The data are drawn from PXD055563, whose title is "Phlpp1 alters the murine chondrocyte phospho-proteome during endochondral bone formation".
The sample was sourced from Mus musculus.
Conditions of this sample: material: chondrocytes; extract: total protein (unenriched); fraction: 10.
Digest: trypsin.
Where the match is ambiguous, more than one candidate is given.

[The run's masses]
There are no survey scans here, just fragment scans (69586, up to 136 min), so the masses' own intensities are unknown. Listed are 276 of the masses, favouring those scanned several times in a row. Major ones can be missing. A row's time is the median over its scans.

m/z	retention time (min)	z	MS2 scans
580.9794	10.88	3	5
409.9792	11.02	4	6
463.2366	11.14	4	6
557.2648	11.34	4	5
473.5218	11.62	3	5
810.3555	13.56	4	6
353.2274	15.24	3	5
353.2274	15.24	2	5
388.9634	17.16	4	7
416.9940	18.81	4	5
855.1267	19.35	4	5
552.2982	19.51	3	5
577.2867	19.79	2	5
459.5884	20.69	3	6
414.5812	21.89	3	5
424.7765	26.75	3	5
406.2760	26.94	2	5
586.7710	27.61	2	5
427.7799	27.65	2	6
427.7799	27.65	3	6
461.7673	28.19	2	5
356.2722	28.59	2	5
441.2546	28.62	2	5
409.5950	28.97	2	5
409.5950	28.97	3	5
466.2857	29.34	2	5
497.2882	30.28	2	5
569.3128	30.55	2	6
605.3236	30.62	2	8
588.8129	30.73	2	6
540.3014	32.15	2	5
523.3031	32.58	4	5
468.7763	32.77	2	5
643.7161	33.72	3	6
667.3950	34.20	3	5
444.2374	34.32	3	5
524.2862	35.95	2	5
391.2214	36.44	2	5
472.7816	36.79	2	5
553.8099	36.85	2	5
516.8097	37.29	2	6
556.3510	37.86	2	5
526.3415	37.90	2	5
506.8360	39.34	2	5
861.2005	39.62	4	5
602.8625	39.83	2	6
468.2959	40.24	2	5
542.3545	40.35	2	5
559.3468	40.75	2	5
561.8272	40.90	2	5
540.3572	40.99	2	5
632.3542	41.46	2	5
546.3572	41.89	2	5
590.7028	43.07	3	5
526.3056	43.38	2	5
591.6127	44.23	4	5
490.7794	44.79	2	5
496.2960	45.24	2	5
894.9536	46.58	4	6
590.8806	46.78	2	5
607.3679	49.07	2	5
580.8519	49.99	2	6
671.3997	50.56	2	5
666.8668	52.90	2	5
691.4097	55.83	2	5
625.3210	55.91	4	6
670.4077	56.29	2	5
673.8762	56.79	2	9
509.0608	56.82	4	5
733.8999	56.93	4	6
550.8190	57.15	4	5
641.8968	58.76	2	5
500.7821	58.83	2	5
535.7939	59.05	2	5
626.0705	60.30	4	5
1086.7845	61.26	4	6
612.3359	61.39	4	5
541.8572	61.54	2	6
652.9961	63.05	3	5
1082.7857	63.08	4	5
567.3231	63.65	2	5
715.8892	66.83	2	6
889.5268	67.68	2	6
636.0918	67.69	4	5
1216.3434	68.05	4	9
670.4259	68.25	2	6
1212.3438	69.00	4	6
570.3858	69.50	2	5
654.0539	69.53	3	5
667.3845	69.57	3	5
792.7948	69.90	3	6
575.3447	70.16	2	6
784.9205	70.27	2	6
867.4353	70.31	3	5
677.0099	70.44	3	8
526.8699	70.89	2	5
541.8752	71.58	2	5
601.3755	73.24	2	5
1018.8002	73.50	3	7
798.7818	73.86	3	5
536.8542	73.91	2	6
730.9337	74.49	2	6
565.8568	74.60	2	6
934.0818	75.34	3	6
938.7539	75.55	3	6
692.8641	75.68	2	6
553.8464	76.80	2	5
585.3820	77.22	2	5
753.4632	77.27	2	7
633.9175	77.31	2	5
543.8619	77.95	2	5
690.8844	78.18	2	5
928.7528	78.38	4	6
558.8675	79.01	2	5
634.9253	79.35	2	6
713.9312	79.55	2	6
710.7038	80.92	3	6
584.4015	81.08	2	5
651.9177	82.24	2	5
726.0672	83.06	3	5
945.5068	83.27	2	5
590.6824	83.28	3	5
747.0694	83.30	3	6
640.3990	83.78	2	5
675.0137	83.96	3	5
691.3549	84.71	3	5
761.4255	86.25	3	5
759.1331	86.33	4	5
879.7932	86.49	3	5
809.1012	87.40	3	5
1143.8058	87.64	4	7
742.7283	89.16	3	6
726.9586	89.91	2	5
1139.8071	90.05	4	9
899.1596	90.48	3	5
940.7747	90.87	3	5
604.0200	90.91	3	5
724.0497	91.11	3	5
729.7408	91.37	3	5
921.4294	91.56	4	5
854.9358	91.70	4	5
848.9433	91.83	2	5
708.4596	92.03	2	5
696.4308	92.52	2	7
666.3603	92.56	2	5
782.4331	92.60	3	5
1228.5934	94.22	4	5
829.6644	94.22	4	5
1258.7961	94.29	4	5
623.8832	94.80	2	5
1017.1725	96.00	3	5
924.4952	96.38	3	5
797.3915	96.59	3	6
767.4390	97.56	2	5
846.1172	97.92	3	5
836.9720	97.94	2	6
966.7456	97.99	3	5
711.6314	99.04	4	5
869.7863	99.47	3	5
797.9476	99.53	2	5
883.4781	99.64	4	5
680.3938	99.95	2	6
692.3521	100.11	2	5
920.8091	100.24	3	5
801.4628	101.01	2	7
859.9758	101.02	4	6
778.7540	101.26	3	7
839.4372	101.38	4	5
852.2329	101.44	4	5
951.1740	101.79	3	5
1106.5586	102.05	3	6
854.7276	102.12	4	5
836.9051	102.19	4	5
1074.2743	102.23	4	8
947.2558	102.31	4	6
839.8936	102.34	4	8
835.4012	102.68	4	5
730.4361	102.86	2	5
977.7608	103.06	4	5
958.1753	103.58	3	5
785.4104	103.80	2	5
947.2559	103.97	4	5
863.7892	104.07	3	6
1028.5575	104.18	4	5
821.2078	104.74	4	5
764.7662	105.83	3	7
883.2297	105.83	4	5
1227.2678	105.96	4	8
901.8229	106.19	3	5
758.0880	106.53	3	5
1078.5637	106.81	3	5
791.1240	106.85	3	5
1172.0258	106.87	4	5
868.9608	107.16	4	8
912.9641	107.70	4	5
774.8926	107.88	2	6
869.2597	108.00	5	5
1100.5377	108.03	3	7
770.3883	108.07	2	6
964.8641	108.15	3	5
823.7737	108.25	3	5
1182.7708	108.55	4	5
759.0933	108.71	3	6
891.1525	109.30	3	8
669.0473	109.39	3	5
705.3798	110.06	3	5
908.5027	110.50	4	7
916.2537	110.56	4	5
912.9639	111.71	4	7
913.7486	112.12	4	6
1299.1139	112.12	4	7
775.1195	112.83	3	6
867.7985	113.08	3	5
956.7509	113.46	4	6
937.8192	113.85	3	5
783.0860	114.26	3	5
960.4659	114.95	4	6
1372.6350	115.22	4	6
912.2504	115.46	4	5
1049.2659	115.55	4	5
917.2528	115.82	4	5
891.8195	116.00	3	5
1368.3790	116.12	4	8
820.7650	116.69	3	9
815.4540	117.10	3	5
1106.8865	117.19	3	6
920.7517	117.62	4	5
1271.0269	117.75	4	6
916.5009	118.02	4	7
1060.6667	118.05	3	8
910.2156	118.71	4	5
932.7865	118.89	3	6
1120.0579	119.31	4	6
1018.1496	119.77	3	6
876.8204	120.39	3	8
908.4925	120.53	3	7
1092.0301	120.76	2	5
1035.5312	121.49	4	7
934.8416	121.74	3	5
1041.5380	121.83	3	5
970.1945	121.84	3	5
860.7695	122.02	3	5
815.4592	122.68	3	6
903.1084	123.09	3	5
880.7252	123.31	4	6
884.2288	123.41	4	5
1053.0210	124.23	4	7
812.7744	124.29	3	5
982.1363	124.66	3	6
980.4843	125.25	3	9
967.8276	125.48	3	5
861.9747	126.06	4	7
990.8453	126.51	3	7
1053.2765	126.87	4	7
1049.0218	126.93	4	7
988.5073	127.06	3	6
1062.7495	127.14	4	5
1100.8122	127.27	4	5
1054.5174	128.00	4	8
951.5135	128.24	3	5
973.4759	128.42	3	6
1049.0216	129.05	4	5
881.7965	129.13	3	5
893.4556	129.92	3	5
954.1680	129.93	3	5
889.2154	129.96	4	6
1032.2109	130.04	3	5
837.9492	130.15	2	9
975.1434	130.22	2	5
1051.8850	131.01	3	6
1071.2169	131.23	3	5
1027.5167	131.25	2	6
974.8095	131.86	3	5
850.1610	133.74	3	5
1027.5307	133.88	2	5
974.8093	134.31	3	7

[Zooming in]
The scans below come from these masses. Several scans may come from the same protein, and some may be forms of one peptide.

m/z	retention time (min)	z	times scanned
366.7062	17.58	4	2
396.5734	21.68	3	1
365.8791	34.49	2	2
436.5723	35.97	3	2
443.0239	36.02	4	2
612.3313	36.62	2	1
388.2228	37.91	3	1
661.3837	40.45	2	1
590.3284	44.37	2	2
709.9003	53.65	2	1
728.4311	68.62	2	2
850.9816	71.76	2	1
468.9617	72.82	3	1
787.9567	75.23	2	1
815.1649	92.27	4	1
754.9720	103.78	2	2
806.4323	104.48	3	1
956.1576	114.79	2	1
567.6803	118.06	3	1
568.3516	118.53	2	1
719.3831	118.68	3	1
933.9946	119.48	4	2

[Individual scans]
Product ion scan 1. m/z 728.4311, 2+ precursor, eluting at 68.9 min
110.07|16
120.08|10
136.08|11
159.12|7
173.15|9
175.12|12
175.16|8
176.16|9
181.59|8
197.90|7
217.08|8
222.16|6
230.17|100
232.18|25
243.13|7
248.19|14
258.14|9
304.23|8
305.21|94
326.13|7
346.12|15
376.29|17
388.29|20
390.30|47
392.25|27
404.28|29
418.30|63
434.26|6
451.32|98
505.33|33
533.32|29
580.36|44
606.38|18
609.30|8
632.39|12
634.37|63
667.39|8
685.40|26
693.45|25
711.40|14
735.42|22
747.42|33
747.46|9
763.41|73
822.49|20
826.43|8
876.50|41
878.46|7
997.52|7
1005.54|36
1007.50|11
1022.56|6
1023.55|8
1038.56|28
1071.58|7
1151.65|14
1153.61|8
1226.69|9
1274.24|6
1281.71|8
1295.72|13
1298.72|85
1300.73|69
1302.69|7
Putative peptide: [TMTpro]-LSEEIEK[TMTpro]
Conf.: 0.98
Peaks accounted for: intact tag (305.21), internal-SEE (346.12), a(1) (390.30), b(1) (418.30), y(1) (451.32), b(2) (505.33), y(2) (580.36), a(3) (606.38), b(3) (634.37), y(3) (693.45), a(4) (735.42), b(4) (763.41), y(4) (822.49), b(5) (876.50), b(6) (1005.54), y(6) (1038.56)

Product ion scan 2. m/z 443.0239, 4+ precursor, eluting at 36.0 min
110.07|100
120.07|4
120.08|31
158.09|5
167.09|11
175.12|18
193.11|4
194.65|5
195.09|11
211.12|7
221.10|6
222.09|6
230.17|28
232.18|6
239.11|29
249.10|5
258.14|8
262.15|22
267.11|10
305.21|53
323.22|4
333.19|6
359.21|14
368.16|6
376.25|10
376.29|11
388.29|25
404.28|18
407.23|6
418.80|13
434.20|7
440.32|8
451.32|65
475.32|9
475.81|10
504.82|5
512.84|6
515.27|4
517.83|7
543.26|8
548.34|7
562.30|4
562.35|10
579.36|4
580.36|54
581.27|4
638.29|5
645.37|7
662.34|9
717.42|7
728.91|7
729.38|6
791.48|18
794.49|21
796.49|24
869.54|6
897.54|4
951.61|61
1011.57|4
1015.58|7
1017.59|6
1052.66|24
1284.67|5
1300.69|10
Putative peptide: [TMTpro]-VK[TMTpro]DTHEK[TMTpro]
Conf.: 0.99
Peaks accounted for: imm. H (110.07), internal-TH-CO (211.12), internal-TH-H2O (221.10), internal-TH (239.11), internal-HE-H2O (249.10), internal-HE (267.11), intact tag (305.21), y(3)²⁺ (359.21), internal-THE (368.16), a(1) (376.29), b(1) (404.28), b(2)²⁺ (418.80), y(1) (451.32), b(4)-H2O²⁺ (517.83), internal-K[TMTpro]D (548.34), y(2)-H2O (562.35), y(2) (580.36), y(3) (717.42), b(3) (951.61), b(4) (1052.66)

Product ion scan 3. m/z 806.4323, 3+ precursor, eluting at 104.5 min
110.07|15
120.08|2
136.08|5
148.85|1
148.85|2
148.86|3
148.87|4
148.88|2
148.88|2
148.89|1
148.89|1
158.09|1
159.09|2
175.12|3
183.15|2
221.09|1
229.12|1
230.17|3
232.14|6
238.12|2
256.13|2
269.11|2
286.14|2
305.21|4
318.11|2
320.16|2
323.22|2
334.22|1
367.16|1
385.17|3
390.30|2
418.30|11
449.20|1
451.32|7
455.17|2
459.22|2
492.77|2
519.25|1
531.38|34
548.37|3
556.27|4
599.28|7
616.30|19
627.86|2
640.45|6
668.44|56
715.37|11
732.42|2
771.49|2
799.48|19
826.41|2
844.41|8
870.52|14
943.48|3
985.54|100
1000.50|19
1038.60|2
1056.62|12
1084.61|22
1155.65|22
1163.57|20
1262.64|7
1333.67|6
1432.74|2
Putative peptide: [TMTpro]-LLHMADVAVYGVEVPGTEGR
Conf.: 0.99
Peaks accounted for: imm. H (110.07), imm. Y (136.08), y(1)-NH3 (158.09), y(1) (175.12), internal-YG (221.09), internal-VE (229.12), y(2) (232.14), internal-PGT-H2O (238.12), internal-PGT (256.13), internal-HM (269.11), internal-ADV (286.14), intact tag (305.21), internal-MAD (318.11), internal-VYG (320.16), internal-PGTE (385.17), a(1) (390.30), b(1) (418.30), internal-YGVE (449.20), internal-HMAD (455.17), y(5) (519.25), b(2) (531.38), y(6)-NH3 (599.28), y(6) (616.30), b(9)²⁺ (627.86), a(3) (640.45), b(3) (668.44), y(7) (715.37), a(4) (771.49), b(4) (799.48), y(8)-H2O (826.41), y(8) (844.41), b(5) (870.52), y(9) (943.48), b(6) (985.54), y(10) (1000.50), a(7) (1056.62), b(7) (1084.61), b(8) (1155.65), y(11) (1163.57), y(12) (1262.64), y(13) (1333.67), y(14) (1432.74)

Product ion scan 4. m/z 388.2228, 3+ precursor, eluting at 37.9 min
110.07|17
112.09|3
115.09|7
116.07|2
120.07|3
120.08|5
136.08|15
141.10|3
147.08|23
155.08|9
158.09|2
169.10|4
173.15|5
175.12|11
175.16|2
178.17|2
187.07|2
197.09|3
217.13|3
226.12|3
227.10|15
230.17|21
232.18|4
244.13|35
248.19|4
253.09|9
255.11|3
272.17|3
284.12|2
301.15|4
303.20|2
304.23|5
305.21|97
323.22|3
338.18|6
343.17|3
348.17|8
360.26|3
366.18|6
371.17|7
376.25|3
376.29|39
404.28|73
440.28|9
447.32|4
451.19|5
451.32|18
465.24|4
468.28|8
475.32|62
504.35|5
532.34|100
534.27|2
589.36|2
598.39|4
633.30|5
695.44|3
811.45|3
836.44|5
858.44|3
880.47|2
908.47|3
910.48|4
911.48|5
Putative peptide: unknown

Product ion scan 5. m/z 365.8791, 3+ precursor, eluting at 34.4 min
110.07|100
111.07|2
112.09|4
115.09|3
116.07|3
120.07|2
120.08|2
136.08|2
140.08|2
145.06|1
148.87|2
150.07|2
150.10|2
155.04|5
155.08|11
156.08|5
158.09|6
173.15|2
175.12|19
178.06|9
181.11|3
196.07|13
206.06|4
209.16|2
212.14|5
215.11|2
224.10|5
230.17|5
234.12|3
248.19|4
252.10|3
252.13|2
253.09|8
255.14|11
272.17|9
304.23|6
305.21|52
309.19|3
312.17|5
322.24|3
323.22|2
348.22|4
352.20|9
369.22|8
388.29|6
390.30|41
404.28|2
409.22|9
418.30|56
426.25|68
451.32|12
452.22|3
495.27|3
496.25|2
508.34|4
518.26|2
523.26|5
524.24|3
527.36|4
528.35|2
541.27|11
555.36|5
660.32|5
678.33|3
Putative peptide: [TMTpro]-LHN[Deamidated]GPPR
Conf.: 0.99
Peaks accounted for: imm. H (110.07), imm. R-NH3 (112.09), internal-GP (155.08), y(1)-NH3 (158.09), y(1) (175.12), internal-GPP (252.13), internal-HN[Deamidated] (253.09), y(2)-NH3 (255.14), y(2) (272.17), intact tag (305.21), y(3)-NH3 (352.20), y(3) (369.22), a(1) (390.30), y(4)-NH3 (409.22), b(1) (418.30), y(4) (426.25), y(5)-NH3 (524.24), a(2) (527.36), y(5) (541.27), b(2) (555.36), y(6) (678.33)

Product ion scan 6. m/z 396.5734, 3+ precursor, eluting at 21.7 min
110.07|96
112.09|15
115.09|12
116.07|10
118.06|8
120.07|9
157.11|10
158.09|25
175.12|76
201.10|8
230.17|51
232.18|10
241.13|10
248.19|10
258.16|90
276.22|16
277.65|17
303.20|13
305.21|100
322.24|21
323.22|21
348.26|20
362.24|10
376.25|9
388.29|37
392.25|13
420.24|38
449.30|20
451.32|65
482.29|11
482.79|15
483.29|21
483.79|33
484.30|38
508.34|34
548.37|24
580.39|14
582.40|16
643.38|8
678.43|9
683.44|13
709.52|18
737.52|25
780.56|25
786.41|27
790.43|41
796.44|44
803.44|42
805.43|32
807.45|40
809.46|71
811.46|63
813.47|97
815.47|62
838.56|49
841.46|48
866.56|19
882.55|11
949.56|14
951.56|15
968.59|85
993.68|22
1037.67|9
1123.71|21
Putative peptide: no peptide assigned

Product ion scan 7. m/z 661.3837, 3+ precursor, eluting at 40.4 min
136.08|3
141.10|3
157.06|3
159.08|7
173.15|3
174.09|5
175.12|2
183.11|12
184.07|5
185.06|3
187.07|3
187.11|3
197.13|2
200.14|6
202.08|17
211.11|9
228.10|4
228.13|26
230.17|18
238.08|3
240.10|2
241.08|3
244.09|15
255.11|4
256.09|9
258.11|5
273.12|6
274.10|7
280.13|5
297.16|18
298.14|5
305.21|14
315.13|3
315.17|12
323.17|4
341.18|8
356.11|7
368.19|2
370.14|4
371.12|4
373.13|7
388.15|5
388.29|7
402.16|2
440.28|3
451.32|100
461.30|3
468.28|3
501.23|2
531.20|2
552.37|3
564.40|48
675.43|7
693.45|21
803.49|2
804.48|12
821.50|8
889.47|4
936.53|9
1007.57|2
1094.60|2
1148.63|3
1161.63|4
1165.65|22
Putative peptide: no peptide assigned

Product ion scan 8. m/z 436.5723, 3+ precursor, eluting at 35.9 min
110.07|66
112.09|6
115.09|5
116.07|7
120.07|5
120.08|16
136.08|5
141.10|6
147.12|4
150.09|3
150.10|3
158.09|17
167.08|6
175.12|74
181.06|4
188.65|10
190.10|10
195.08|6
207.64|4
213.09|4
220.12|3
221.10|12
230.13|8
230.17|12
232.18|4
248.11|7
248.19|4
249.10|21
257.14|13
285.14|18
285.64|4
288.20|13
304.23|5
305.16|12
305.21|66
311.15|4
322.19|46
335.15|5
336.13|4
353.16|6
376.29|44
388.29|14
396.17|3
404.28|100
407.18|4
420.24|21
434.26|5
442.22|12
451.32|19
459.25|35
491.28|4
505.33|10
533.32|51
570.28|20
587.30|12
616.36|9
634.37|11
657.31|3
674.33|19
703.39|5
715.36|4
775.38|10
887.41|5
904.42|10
Putative peptide: [TMTpro]-VETSQHFR
Conf.: 0.99
Peaks accounted for: imm. H (110.07), imm. R-NH3 (112.09), imm. F (120.08), y(1)-NH3 (158.09), y(1) (175.12), y(3)²⁺ (230.13), internal-HF-CO (257.14), internal-HF (285.14), y(4)-NH3²⁺ (285.64), y(2)-NH3 (305.16), intact tag (305.21), y(2) (322.19), internal-SQH-H2O (335.15), internal-SQH (353.16), a(1) (376.29), b(1) (404.28), y(3)-NH3 (442.22), y(3) (459.25), a(2) (505.33), b(2) (533.32), y(4)-NH3 (570.28), y(4) (587.30), b(3)-H2O (616.36), b(3) (634.37), y(5)-NH3 (657.31), y(5) (674.33), b(4)-H2O (703.39), y(6) (775.38), y(7) (904.42)

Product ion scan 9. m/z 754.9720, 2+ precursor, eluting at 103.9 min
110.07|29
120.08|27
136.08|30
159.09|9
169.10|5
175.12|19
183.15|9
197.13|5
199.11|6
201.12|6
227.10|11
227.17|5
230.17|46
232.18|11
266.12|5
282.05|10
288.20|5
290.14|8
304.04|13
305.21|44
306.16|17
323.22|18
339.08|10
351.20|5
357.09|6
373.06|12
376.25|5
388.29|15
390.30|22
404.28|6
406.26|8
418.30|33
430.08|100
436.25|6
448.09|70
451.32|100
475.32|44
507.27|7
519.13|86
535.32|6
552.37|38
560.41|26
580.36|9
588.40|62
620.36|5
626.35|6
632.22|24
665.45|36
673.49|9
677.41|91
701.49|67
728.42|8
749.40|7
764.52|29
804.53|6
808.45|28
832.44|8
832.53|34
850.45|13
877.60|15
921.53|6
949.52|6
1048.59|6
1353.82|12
Putative peptide: [TMTpro]-LGLLMPEK[TMTpro]
Conf.: 0.99
Peaks accounted for: intact tag (305.21), a(1) (390.30), b(1) (418.30), y(1) (451.32), b(2) (475.32), a(3) (560.41), y(2) (580.36), b(3) (588.40), a(4) (673.49), y(3) (677.41), b(4) (701.49), a(5) (804.53), y(4) (808.45), b(5) (832.53), y(5) (921.53)

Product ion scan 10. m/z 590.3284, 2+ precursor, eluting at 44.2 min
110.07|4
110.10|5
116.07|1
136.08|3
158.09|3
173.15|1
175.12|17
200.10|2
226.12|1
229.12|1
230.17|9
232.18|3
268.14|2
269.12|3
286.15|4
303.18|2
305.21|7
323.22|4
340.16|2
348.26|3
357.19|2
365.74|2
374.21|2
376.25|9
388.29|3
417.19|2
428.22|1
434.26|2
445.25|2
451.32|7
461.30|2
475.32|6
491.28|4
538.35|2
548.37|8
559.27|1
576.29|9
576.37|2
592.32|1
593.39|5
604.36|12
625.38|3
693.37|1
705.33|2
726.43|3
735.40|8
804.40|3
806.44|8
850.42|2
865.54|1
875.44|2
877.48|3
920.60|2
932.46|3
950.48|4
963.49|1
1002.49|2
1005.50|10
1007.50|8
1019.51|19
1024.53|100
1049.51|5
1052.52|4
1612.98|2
Putative peptide: [TMTpro]-AVEMAAQR
Conf.: 0.99
Peaks accounted for: y(1)-NH3 (158.09), y(1) (175.12), y(2)-NH3 (286.15), y(2) (303.18), intact tag (305.21), a(1) (348.26), y(3)-NH3 (357.19), y(3) (374.21), b(1) (376.25), y(4)-NH3 (428.22), y(4) (445.25), b(2) (475.32), y(5)-NH3 (559.27), y(5) (576.29), a(3) (576.37), b(3) (604.36), y(6) (705.33), b(4) (735.40), y(7) (804.40), b(5) (806.44), b(6) (877.48)

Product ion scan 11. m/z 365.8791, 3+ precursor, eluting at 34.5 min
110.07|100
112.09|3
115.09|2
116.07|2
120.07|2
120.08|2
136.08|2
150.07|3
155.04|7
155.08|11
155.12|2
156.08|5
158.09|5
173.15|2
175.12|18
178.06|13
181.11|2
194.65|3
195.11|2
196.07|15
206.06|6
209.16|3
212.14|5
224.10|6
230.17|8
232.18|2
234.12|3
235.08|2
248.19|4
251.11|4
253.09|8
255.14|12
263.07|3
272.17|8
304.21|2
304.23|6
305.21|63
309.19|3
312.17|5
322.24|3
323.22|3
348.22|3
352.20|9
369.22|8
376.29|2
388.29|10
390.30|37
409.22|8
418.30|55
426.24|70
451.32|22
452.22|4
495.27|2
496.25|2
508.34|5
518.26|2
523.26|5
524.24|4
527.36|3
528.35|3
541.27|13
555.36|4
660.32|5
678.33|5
The same precursor as scan 5 and at about the same time. The peaks in common include scan 5's b(1), b(2), y(1), y(2), y(3), y(4), y(5) and y(6).
Putative peptide: [TMTpro]-LHN[Deamidated]GPPR
Conf.: 0.99
Peaks accounted for: imm. H (110.07), imm. R-NH3 (112.09), internal-GP (155.08), y(1)-NH3 (158.09), y(1) (175.12), internal-PP (195.11), internal-HN[Deamidated] (253.09), y(2)-NH3 (255.14), y(2) (272.17), intact tag (305.21), y(3)-NH3 (352.20), y(3) (369.22), a(1) (390.30), y(4)-NH3 (409.22), b(1) (418.30), y(4) (426.24), y(5)-NH3 (524.24), a(2) (527.36), y(5) (541.27), b(2) (555.36), y(6) (678.33)

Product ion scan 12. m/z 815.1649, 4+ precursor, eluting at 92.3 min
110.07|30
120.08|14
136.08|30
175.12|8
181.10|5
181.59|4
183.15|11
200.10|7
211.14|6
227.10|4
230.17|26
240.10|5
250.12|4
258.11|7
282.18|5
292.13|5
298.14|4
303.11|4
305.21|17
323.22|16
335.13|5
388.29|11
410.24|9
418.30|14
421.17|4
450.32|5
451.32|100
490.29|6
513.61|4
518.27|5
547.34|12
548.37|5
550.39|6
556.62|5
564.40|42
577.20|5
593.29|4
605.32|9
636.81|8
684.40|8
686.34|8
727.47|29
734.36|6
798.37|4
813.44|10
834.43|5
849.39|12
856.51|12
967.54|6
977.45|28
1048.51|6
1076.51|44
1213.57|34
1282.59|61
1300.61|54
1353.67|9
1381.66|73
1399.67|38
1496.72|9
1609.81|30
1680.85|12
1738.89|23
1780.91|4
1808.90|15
Putative peptide: [TMTpro]-GQDEDQVHSVPIAQMGNYQEYLK[TMTpro]
Conf.: 0.99
Peaks accounted for: imm. H (110.07), imm. Y (136.08), internal-PI-CO (183.15), internal-AQ (200.10), internal-PI (211.14), internal-QE-H2O (240.10), internal-QE (258.11), internal-PIA (282.18), internal-YQ (292.13), internal-MGN (303.11), intact tag (305.21), internal-GNY (335.13), internal-PIAQ (410.24), internal-YQE (421.17), y(1) (451.32), b(2) (490.29), y(2) (564.40), b(3) (605.32), y(3) (727.47), b(4) (734.36), b(5) (849.39), y(4) (856.51), y(5)-NH3 (967.54), b(6) (977.45), a(7) (1048.51), b(7) (1076.51), b(8) (1213.57), b(9)-H2O (1282.59), b(9) (1300.61), b(10)-H2O (1381.66), b(10) (1399.67), b(11) (1496.72), b(12) (1609.81), b(13) (1680.85), a(14) (1780.91), b(14) (1808.90)

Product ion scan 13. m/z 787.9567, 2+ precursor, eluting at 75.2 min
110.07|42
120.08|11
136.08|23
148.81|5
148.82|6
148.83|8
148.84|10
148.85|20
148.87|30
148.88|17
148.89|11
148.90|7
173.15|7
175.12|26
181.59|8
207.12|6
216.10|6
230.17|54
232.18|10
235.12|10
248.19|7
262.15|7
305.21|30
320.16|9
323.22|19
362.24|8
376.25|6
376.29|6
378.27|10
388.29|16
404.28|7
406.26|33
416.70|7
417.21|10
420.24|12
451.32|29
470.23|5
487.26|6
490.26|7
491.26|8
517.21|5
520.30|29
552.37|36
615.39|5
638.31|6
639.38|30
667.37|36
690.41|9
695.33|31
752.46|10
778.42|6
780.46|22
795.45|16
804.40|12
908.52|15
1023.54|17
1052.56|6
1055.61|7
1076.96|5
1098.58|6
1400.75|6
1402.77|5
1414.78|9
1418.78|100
Putative peptide: [TMTpro]-TNFLQDTK[TMTpro]
Conf.: 0.99
Peaks accounted for: imm. F (120.08), intact tag (305.21), a(1) (378.27), b(1) (406.26), y(1) (451.32), b(2) (520.30), y(2) (552.37), a(3) (639.38), b(3) (667.37), a(4) (752.46), y(4)-NH3 (778.42), b(4) (780.46), y(4) (795.45), b(5) (908.52), b(6) (1023.54), y(6) (1055.61)

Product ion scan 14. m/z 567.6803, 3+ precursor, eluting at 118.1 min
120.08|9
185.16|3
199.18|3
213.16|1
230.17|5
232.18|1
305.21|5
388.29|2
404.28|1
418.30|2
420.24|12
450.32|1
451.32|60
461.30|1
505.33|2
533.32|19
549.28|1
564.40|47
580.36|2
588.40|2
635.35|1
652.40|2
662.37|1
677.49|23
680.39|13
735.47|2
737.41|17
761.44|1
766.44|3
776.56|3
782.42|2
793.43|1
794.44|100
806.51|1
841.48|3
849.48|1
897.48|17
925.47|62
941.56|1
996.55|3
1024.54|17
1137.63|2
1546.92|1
Putative peptide: [TMTpro]-DIFGGMVLLK[TMTpro]
Conf.: 0.99
Peaks accounted for: imm. F (120.08), internal-VL-CO (185.16), internal-VL (213.16), intact tag (305.21), b(1) (420.24), y(1) (451.32), a(2) (505.33), b(2) (533.32), y(2) (564.40), a(3) (652.40), y(3) (677.49), b(3) (680.39), b(4) (737.41), a(5) (766.44), y(4) (776.56), b(5) (794.44), a(6) (897.48), b(6) (925.47), a(7) (996.55), b(7) (1024.54), b(8) (1137.63)

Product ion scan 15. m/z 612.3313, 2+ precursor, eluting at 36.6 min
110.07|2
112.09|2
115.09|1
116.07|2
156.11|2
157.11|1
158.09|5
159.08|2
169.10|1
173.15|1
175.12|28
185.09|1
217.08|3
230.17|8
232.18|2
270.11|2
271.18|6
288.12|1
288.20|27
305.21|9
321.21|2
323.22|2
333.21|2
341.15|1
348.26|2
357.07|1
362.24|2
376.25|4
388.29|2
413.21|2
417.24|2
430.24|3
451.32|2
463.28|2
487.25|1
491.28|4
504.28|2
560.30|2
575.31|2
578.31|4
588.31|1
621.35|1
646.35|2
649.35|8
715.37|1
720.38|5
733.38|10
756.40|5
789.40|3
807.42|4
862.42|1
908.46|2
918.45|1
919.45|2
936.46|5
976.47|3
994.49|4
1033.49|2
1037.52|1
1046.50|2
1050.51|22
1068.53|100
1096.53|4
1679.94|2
Putative peptide: [TMTpro]-GESAASEIR
Conf.: 0.99
Peaks accounted for: imm. R-NH3 (112.09), y(1)-H2O (157.11), y(1)-NH3 (158.09), y(1) (175.12), internal-ESA-H2O (270.11), y(2)-NH3 (271.18), internal-ESA (288.12), y(2) (288.20), intact tag (305.21), b(1) (362.24), y(3) (417.24), a(2) (463.28), y(4)-NH3 (487.25), b(2) (491.28), y(4) (504.28), b(3)-H2O (560.30), y(5) (575.31), b(3) (578.31), a(4) (621.35), y(6) (646.35), b(4) (649.35), y(7)-H2O (715.37), b(5) (720.38), y(7) (733.38), b(6)-H2O (789.40), b(6) (807.42), y(8) (862.42), a(7) (908.46), b(7)-H2O (918.45), b(7) (936.46)

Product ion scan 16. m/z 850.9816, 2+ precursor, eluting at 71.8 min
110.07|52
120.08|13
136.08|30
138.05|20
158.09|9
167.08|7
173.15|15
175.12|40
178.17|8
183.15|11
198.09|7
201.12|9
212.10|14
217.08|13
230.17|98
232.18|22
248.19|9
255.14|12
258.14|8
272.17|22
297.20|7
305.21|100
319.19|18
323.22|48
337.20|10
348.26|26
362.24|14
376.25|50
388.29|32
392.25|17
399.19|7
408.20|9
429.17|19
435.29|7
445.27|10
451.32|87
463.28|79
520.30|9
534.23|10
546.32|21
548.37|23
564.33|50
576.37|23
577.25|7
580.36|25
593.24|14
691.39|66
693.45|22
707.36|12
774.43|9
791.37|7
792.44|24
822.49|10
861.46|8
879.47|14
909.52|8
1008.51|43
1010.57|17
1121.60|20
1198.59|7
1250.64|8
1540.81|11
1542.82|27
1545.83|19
Putative peptide: [TMTpro]-ASLDTSELEK[TMTpro]
Conf.: 0.99
Peaks accounted for: intact tag (305.21), a(1) (348.26), b(1) (376.25), a(2) (435.29), b(2)-H2O (445.27), y(1) (451.32), b(2) (463.28), a(3) (548.37), b(3) (576.37), y(2) (580.36), b(4) (691.39), y(3) (693.45), b(5)-H2O (774.43), b(5) (792.44), y(4) (822.49), b(6)-H2O (861.46), b(6) (879.47), y(5) (909.52), b(7) (1008.51), y(6) (1010.57), b(8) (1121.60), b(9) (1250.64)

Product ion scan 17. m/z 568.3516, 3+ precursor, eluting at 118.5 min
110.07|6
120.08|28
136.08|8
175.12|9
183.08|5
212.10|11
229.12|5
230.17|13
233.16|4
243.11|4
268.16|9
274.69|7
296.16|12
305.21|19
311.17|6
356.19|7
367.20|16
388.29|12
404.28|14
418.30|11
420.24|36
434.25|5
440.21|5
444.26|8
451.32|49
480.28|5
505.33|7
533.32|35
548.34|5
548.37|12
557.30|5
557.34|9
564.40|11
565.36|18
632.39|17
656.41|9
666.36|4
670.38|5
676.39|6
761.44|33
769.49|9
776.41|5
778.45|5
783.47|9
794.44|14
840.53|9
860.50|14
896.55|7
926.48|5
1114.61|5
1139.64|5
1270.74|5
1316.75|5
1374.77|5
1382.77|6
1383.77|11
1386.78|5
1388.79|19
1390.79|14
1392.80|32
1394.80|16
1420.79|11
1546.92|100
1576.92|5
Putative peptide: [TMTpro]-DIFGGMVLLK[TMTpro] selected as M+2
Conf.: 0.98
Peaks accounted for: imm. F (120.08), intact tag (305.21), b(1) (420.24), y(1) (451.32), a(2) (505.33), b(2) (533.32), y(2) (564.40), b(5) (794.44)

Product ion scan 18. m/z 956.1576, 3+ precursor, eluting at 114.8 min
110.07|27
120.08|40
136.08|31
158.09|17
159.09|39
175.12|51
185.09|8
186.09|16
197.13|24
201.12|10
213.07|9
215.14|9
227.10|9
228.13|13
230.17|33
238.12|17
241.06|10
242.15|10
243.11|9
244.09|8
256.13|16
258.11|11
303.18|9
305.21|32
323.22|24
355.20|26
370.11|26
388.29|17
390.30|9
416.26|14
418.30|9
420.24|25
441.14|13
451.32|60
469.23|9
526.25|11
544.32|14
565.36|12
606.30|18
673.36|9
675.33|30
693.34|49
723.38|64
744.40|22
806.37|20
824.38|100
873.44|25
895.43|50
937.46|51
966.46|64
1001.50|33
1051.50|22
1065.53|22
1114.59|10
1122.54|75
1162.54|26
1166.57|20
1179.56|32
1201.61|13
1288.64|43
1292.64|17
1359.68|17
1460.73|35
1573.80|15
Putative peptide: [TMTpro]-N[Deamidated]GESMLNAGLITASSLQEAEQLQR selected as M+1
Conf.: 0.90
Peaks accounted for: y(1)-NH3 (158.09), y(1) (175.12), internal-NA (186.09), internal-IT-H2O (197.13), internal-SL (201.12), internal-IT (215.14), internal-LN (228.13), internal-LQ (242.15), internal-NAG (243.11), internal-QE (258.11), y(2) (303.18), intact tag (305.21), y(3) (416.26), b(1) (420.24), y(4) (544.32), b(3) (606.30), y(5) (673.36), b(4)-H2O (675.33), b(4) (693.34), y(6) (744.40), b(5)-H2O (806.37), b(5) (824.38), y(7) (873.44), b(6) (937.46), y(8) (1001.50), b(7) (1051.50), y(9) (1114.59), b(8) (1122.54), b(9)-NH3 (1162.54), b(9) (1179.56), y(10) (1201.61), y(11) (1288.64), b(10) (1292.64), y(12) (1359.68), y(13) (1460.73), y(14) (1573.80)

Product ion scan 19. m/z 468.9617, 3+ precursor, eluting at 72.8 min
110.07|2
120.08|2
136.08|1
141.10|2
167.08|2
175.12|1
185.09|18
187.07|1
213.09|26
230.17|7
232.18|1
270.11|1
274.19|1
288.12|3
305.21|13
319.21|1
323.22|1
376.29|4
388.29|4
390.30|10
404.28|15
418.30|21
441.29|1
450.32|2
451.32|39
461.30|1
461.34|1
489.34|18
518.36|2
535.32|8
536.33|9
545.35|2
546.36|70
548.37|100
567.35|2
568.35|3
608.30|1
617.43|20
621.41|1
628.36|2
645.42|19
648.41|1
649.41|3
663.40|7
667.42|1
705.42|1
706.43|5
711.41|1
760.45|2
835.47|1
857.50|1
Putative peptide: [TMTpro]-LAGVPDPK[TMTpro]
Conf.: 0.99
Peaks accounted for: internal-PD-CO (185.09), internal-PD (213.09), intact tag (305.21), a(1) (390.30), b(1) (418.30), y(1) (451.32), a(2) (461.34), b(2) (489.34), a(3) (518.36), b(3) (546.36), y(2) (548.37), a(4) (617.43), b(4) (645.42), y(3) (663.40), y(4) (760.45), b(6) (857.50)

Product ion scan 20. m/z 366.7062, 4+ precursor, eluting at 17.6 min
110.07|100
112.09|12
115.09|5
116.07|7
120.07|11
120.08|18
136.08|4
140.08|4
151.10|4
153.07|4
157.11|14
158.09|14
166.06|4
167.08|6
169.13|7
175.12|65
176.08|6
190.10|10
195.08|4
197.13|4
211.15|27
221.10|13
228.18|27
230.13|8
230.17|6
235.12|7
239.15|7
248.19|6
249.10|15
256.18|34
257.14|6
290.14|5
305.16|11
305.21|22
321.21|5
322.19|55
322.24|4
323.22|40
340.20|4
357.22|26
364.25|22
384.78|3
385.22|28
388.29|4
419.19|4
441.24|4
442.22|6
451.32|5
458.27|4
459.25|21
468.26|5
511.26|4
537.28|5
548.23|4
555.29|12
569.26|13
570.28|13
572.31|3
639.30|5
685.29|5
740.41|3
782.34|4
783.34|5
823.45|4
Putative peptide: [TMTpro]-RVETSQHFR
Conf.: 0.35
Other possibilities: none of these (0.65)
Peaks accounted for: imm. H (110.07), imm. R-NH3 (112.09), imm. F (120.08), y(1)-H2O (157.11), y(1)-NH3 (158.09), y(1) (175.12), y(3)²⁺ (230.13), y(2)-NH3 (305.16), intact tag (305.21), y(2) (322.19), y(3)-NH3 (442.22), y(3) (459.25), y(4)-NH3 (570.28)

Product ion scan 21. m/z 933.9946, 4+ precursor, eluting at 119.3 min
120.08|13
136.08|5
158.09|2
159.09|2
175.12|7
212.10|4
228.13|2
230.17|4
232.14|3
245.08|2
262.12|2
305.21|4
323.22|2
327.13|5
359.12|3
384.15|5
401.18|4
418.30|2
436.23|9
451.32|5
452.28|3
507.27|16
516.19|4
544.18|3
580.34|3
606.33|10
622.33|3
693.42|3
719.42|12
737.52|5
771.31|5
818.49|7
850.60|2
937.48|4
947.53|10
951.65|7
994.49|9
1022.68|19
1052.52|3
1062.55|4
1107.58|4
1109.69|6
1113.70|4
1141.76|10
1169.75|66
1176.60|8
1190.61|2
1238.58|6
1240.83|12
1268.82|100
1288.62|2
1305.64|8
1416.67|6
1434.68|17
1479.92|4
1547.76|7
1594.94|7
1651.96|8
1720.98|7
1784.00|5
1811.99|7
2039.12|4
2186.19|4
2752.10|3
Putative peptide: [TMTpro]-K[TMTpro]ITAFVPNDGC[Carbamidomethyl]LNFIEENDEVLVAGFGR
Conf.: 0.99
Peaks accounted for: imm. F (120.08), y(1)-NH3 (158.09), y(1) (175.12), internal-PN (212.10), internal-LN (228.13), y(2) (232.14), internal-DE (245.08), internal-NF (262.12), intact tag (305.21), internal-PND (327.13), internal-END (359.12), internal-PNDG (384.15), y(4) (436.23), y(5) (507.27), internal-PNDGC[Carbamidomethyl] (544.18), y(6) (606.33), y(7) (719.42), b(1) (737.52), y(8) (818.49), b(2) (850.60), y(9) (947.53), b(3) (951.65), b(4) (1022.68), y(10) (1062.55), a(5) (1141.76), b(5) (1169.75), y(11) (1176.60), a(6) (1240.83), b(6) (1268.82), y(12)-NH3 (1288.62), y(12) (1305.64), y(13)-H2O (1416.67), y(13) (1434.68), b(8) (1479.92), y(14) (1547.76), b(9) (1594.94), b(10) (1651.96), a(11) (1784.00), b(11) (1811.99), b(13) (2039.12), b(14) (2186.19)
Likely also present: [TMTpro]-FQLEDDGEFYM[Oxidation]IGSEVGNYLR, charge 3, m/z 934.78; its peaks: b(2) (580.34), y(5) (622.33), b(3) (693.42), y(9) (994.49), b(6) (1052.52), y(10) (1107.58), b(8) (1238.58)

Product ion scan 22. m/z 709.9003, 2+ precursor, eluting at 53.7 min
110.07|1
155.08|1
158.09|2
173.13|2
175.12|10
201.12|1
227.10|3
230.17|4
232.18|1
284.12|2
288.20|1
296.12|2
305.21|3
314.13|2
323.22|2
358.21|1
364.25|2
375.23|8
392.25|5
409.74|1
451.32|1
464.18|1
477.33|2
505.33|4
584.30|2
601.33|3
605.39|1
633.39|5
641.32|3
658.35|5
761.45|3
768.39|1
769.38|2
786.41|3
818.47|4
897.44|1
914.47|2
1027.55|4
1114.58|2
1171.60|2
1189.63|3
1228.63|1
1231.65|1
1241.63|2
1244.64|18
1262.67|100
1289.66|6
Putative peptide: [TMTpro]-SLQQGPESLR
Conf.: 0.99
Peaks accounted for: y(1)-NH3 (158.09), y(1) (175.12), internal-GPE (284.12), y(2) (288.20), internal-PES-H2O (296.12), intact tag (305.21), internal-PES (314.13), y(3)-NH3 (358.21), a(1) (364.25), y(3) (375.23), b(1) (392.25), a(2) (477.33), b(2) (505.33), y(5)-NH3 (584.30), y(5) (601.33), a(3) (605.39), b(3) (633.39), y(6)-NH3 (641.32), y(6) (658.35), b(4) (761.45), y(7)-H2O (768.39), y(7)-NH3 (769.38), y(7) (786.41), b(5) (818.47), y(8)-NH3 (897.44), y(8) (914.47), y(9) (1027.55)

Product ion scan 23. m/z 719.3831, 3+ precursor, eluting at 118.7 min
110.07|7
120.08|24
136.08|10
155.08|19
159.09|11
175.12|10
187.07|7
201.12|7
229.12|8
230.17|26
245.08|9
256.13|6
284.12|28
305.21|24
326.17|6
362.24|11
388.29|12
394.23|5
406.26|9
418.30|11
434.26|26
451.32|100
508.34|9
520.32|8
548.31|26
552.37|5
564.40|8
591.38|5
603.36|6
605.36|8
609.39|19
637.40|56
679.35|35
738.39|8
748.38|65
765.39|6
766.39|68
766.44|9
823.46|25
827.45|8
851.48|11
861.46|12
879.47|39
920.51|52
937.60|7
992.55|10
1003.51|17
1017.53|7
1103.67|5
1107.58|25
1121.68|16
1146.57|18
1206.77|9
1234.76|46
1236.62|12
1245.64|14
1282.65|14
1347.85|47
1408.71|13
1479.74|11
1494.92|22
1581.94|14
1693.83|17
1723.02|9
Putative peptide: [TMTpro]-GWMSILDEPGEWK[TMTpro]
Conf.: 0.99
Peaks accounted for: internal-PG (155.08), imm. W (159.09), internal-GE (187.07), internal-SI (201.12), internal-LD (229.12), internal-DE (245.08), internal-EPG (284.12), intact tag (305.21), b(1) (362.24), y(1) (451.32), a(2) (520.32), b(2) (548.31), y(2) (637.40), b(3) (679.35), a(4) (738.39), b(4)-H2O (748.38), b(4) (766.39), y(3) (766.44), y(4) (823.46), a(5) (851.48), b(5)-H2O (861.46), b(5) (879.47), y(5) (920.51), b(6) (992.55), b(7) (1107.58), y(7)-H2O (1146.57), b(8) (1236.62)

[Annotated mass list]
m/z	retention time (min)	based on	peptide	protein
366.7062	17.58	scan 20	[TMTpro]-RVETSQHFR (only a guess)	Tmpo, if the peptide is right
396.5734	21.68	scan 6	not assigned	-
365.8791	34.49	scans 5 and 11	[TMTpro]-LHN[Deamidated]GPPR	Xylt1
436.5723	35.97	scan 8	[TMTpro]-VETSQHFR	Tmpo
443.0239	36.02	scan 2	[TMTpro]-VK[TMTpro]DTHEK[TMTpro]	Son
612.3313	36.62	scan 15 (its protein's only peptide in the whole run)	[TMTpro]-GESAASEIR	Rdh12 (rests on one peptide)
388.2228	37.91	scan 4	not assigned	-
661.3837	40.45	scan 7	not assigned	-
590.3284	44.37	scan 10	[TMTpro]-AVEMAAQR	Pgp
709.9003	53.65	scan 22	[TMTpro]-SLQQGPESLR	Triobp
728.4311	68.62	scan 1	[TMTpro]-LSEEIEK[TMTpro]	Triobp
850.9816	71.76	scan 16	[TMTpro]-ASLDTSELEK[TMTpro]	Trio
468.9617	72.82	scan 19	[TMTpro]-LAGVPDPK[TMTpro]	Pgp
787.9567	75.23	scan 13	[TMTpro]-TNFLQDTK[TMTpro]	Tmpo
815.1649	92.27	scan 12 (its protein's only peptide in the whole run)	[TMTpro]-GQDEDQVHSVPIAQMGNYQEYLK[TMTpro]	Ints6 (rests on one peptide)
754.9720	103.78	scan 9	[TMTpro]-LGLLMPEK[TMTpro]	Xylt1
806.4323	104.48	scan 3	[TMTpro]-LLHMADVAVYGVEVPGTEGR	Slc27a4
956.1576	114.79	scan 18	[TMTpro]-N[Deamidated]GESMLNAGLITASSLQEAEQLQR selected as M+1	Trio
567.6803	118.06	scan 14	[TMTpro]-DIFGGMVLLK[TMTpro]	Slc27a4
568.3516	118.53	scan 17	[TMTpro]-DIFGGMVLLK[TMTpro] selected as M+2	Slc27a4
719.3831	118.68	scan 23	[TMTpro]-GWMSILDEPGEWK[TMTpro]	Triobp
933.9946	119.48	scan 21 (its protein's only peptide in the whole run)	[TMTpro]-K[TMTpro]ITAFVPNDGC[Carbamidomethyl]LNFIEENDEVLVAGFGR	Rps23 (rests on one peptide)

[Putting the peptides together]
- Scans 1, 22 and 23: 3 peptides of TRIO and F-actin-binding protein (Triobp, Q99KW3). These scans cover residues 1445-1457, 1672-1678 and 1829-1838 of its 2014 residues.
- Scans 3, 14 and 17: 2 peptides of Long-chain fatty acid transport protein 4 (Slc27a4, Q91VE0). These scans cover residues 52-61 and 528-547 of its 643 residues.
- Scans 5, 9 and 11: 2 peptides of Xylosyltransferase 1 (Xylt1, Q811B1). These scans cover residues 283-290 and 852-858 of its 953 residues.
- Scans 8 and 13: 2 peptides of Lamina-associated polypeptide 2, isoforms beta/delta/epsilon/gamma (Tmpo, Q61029). These scans cover residues 261-268 and 442-449 of its 452 residues. Scan 20 may belong here too.
- Scans 10 and 19: 2 peptides of Glycerol-3-phosphate phosphatase (Pgp, Q8CHP8). These scans cover residues 113-120 and 221-228 of its 321 residues.
- Scans 16 and 18: 2 peptides of Triple functional domain protein (Trio, Q0KL02). These scans cover residues 925-948 and 2121-2130 of its 3102 residues.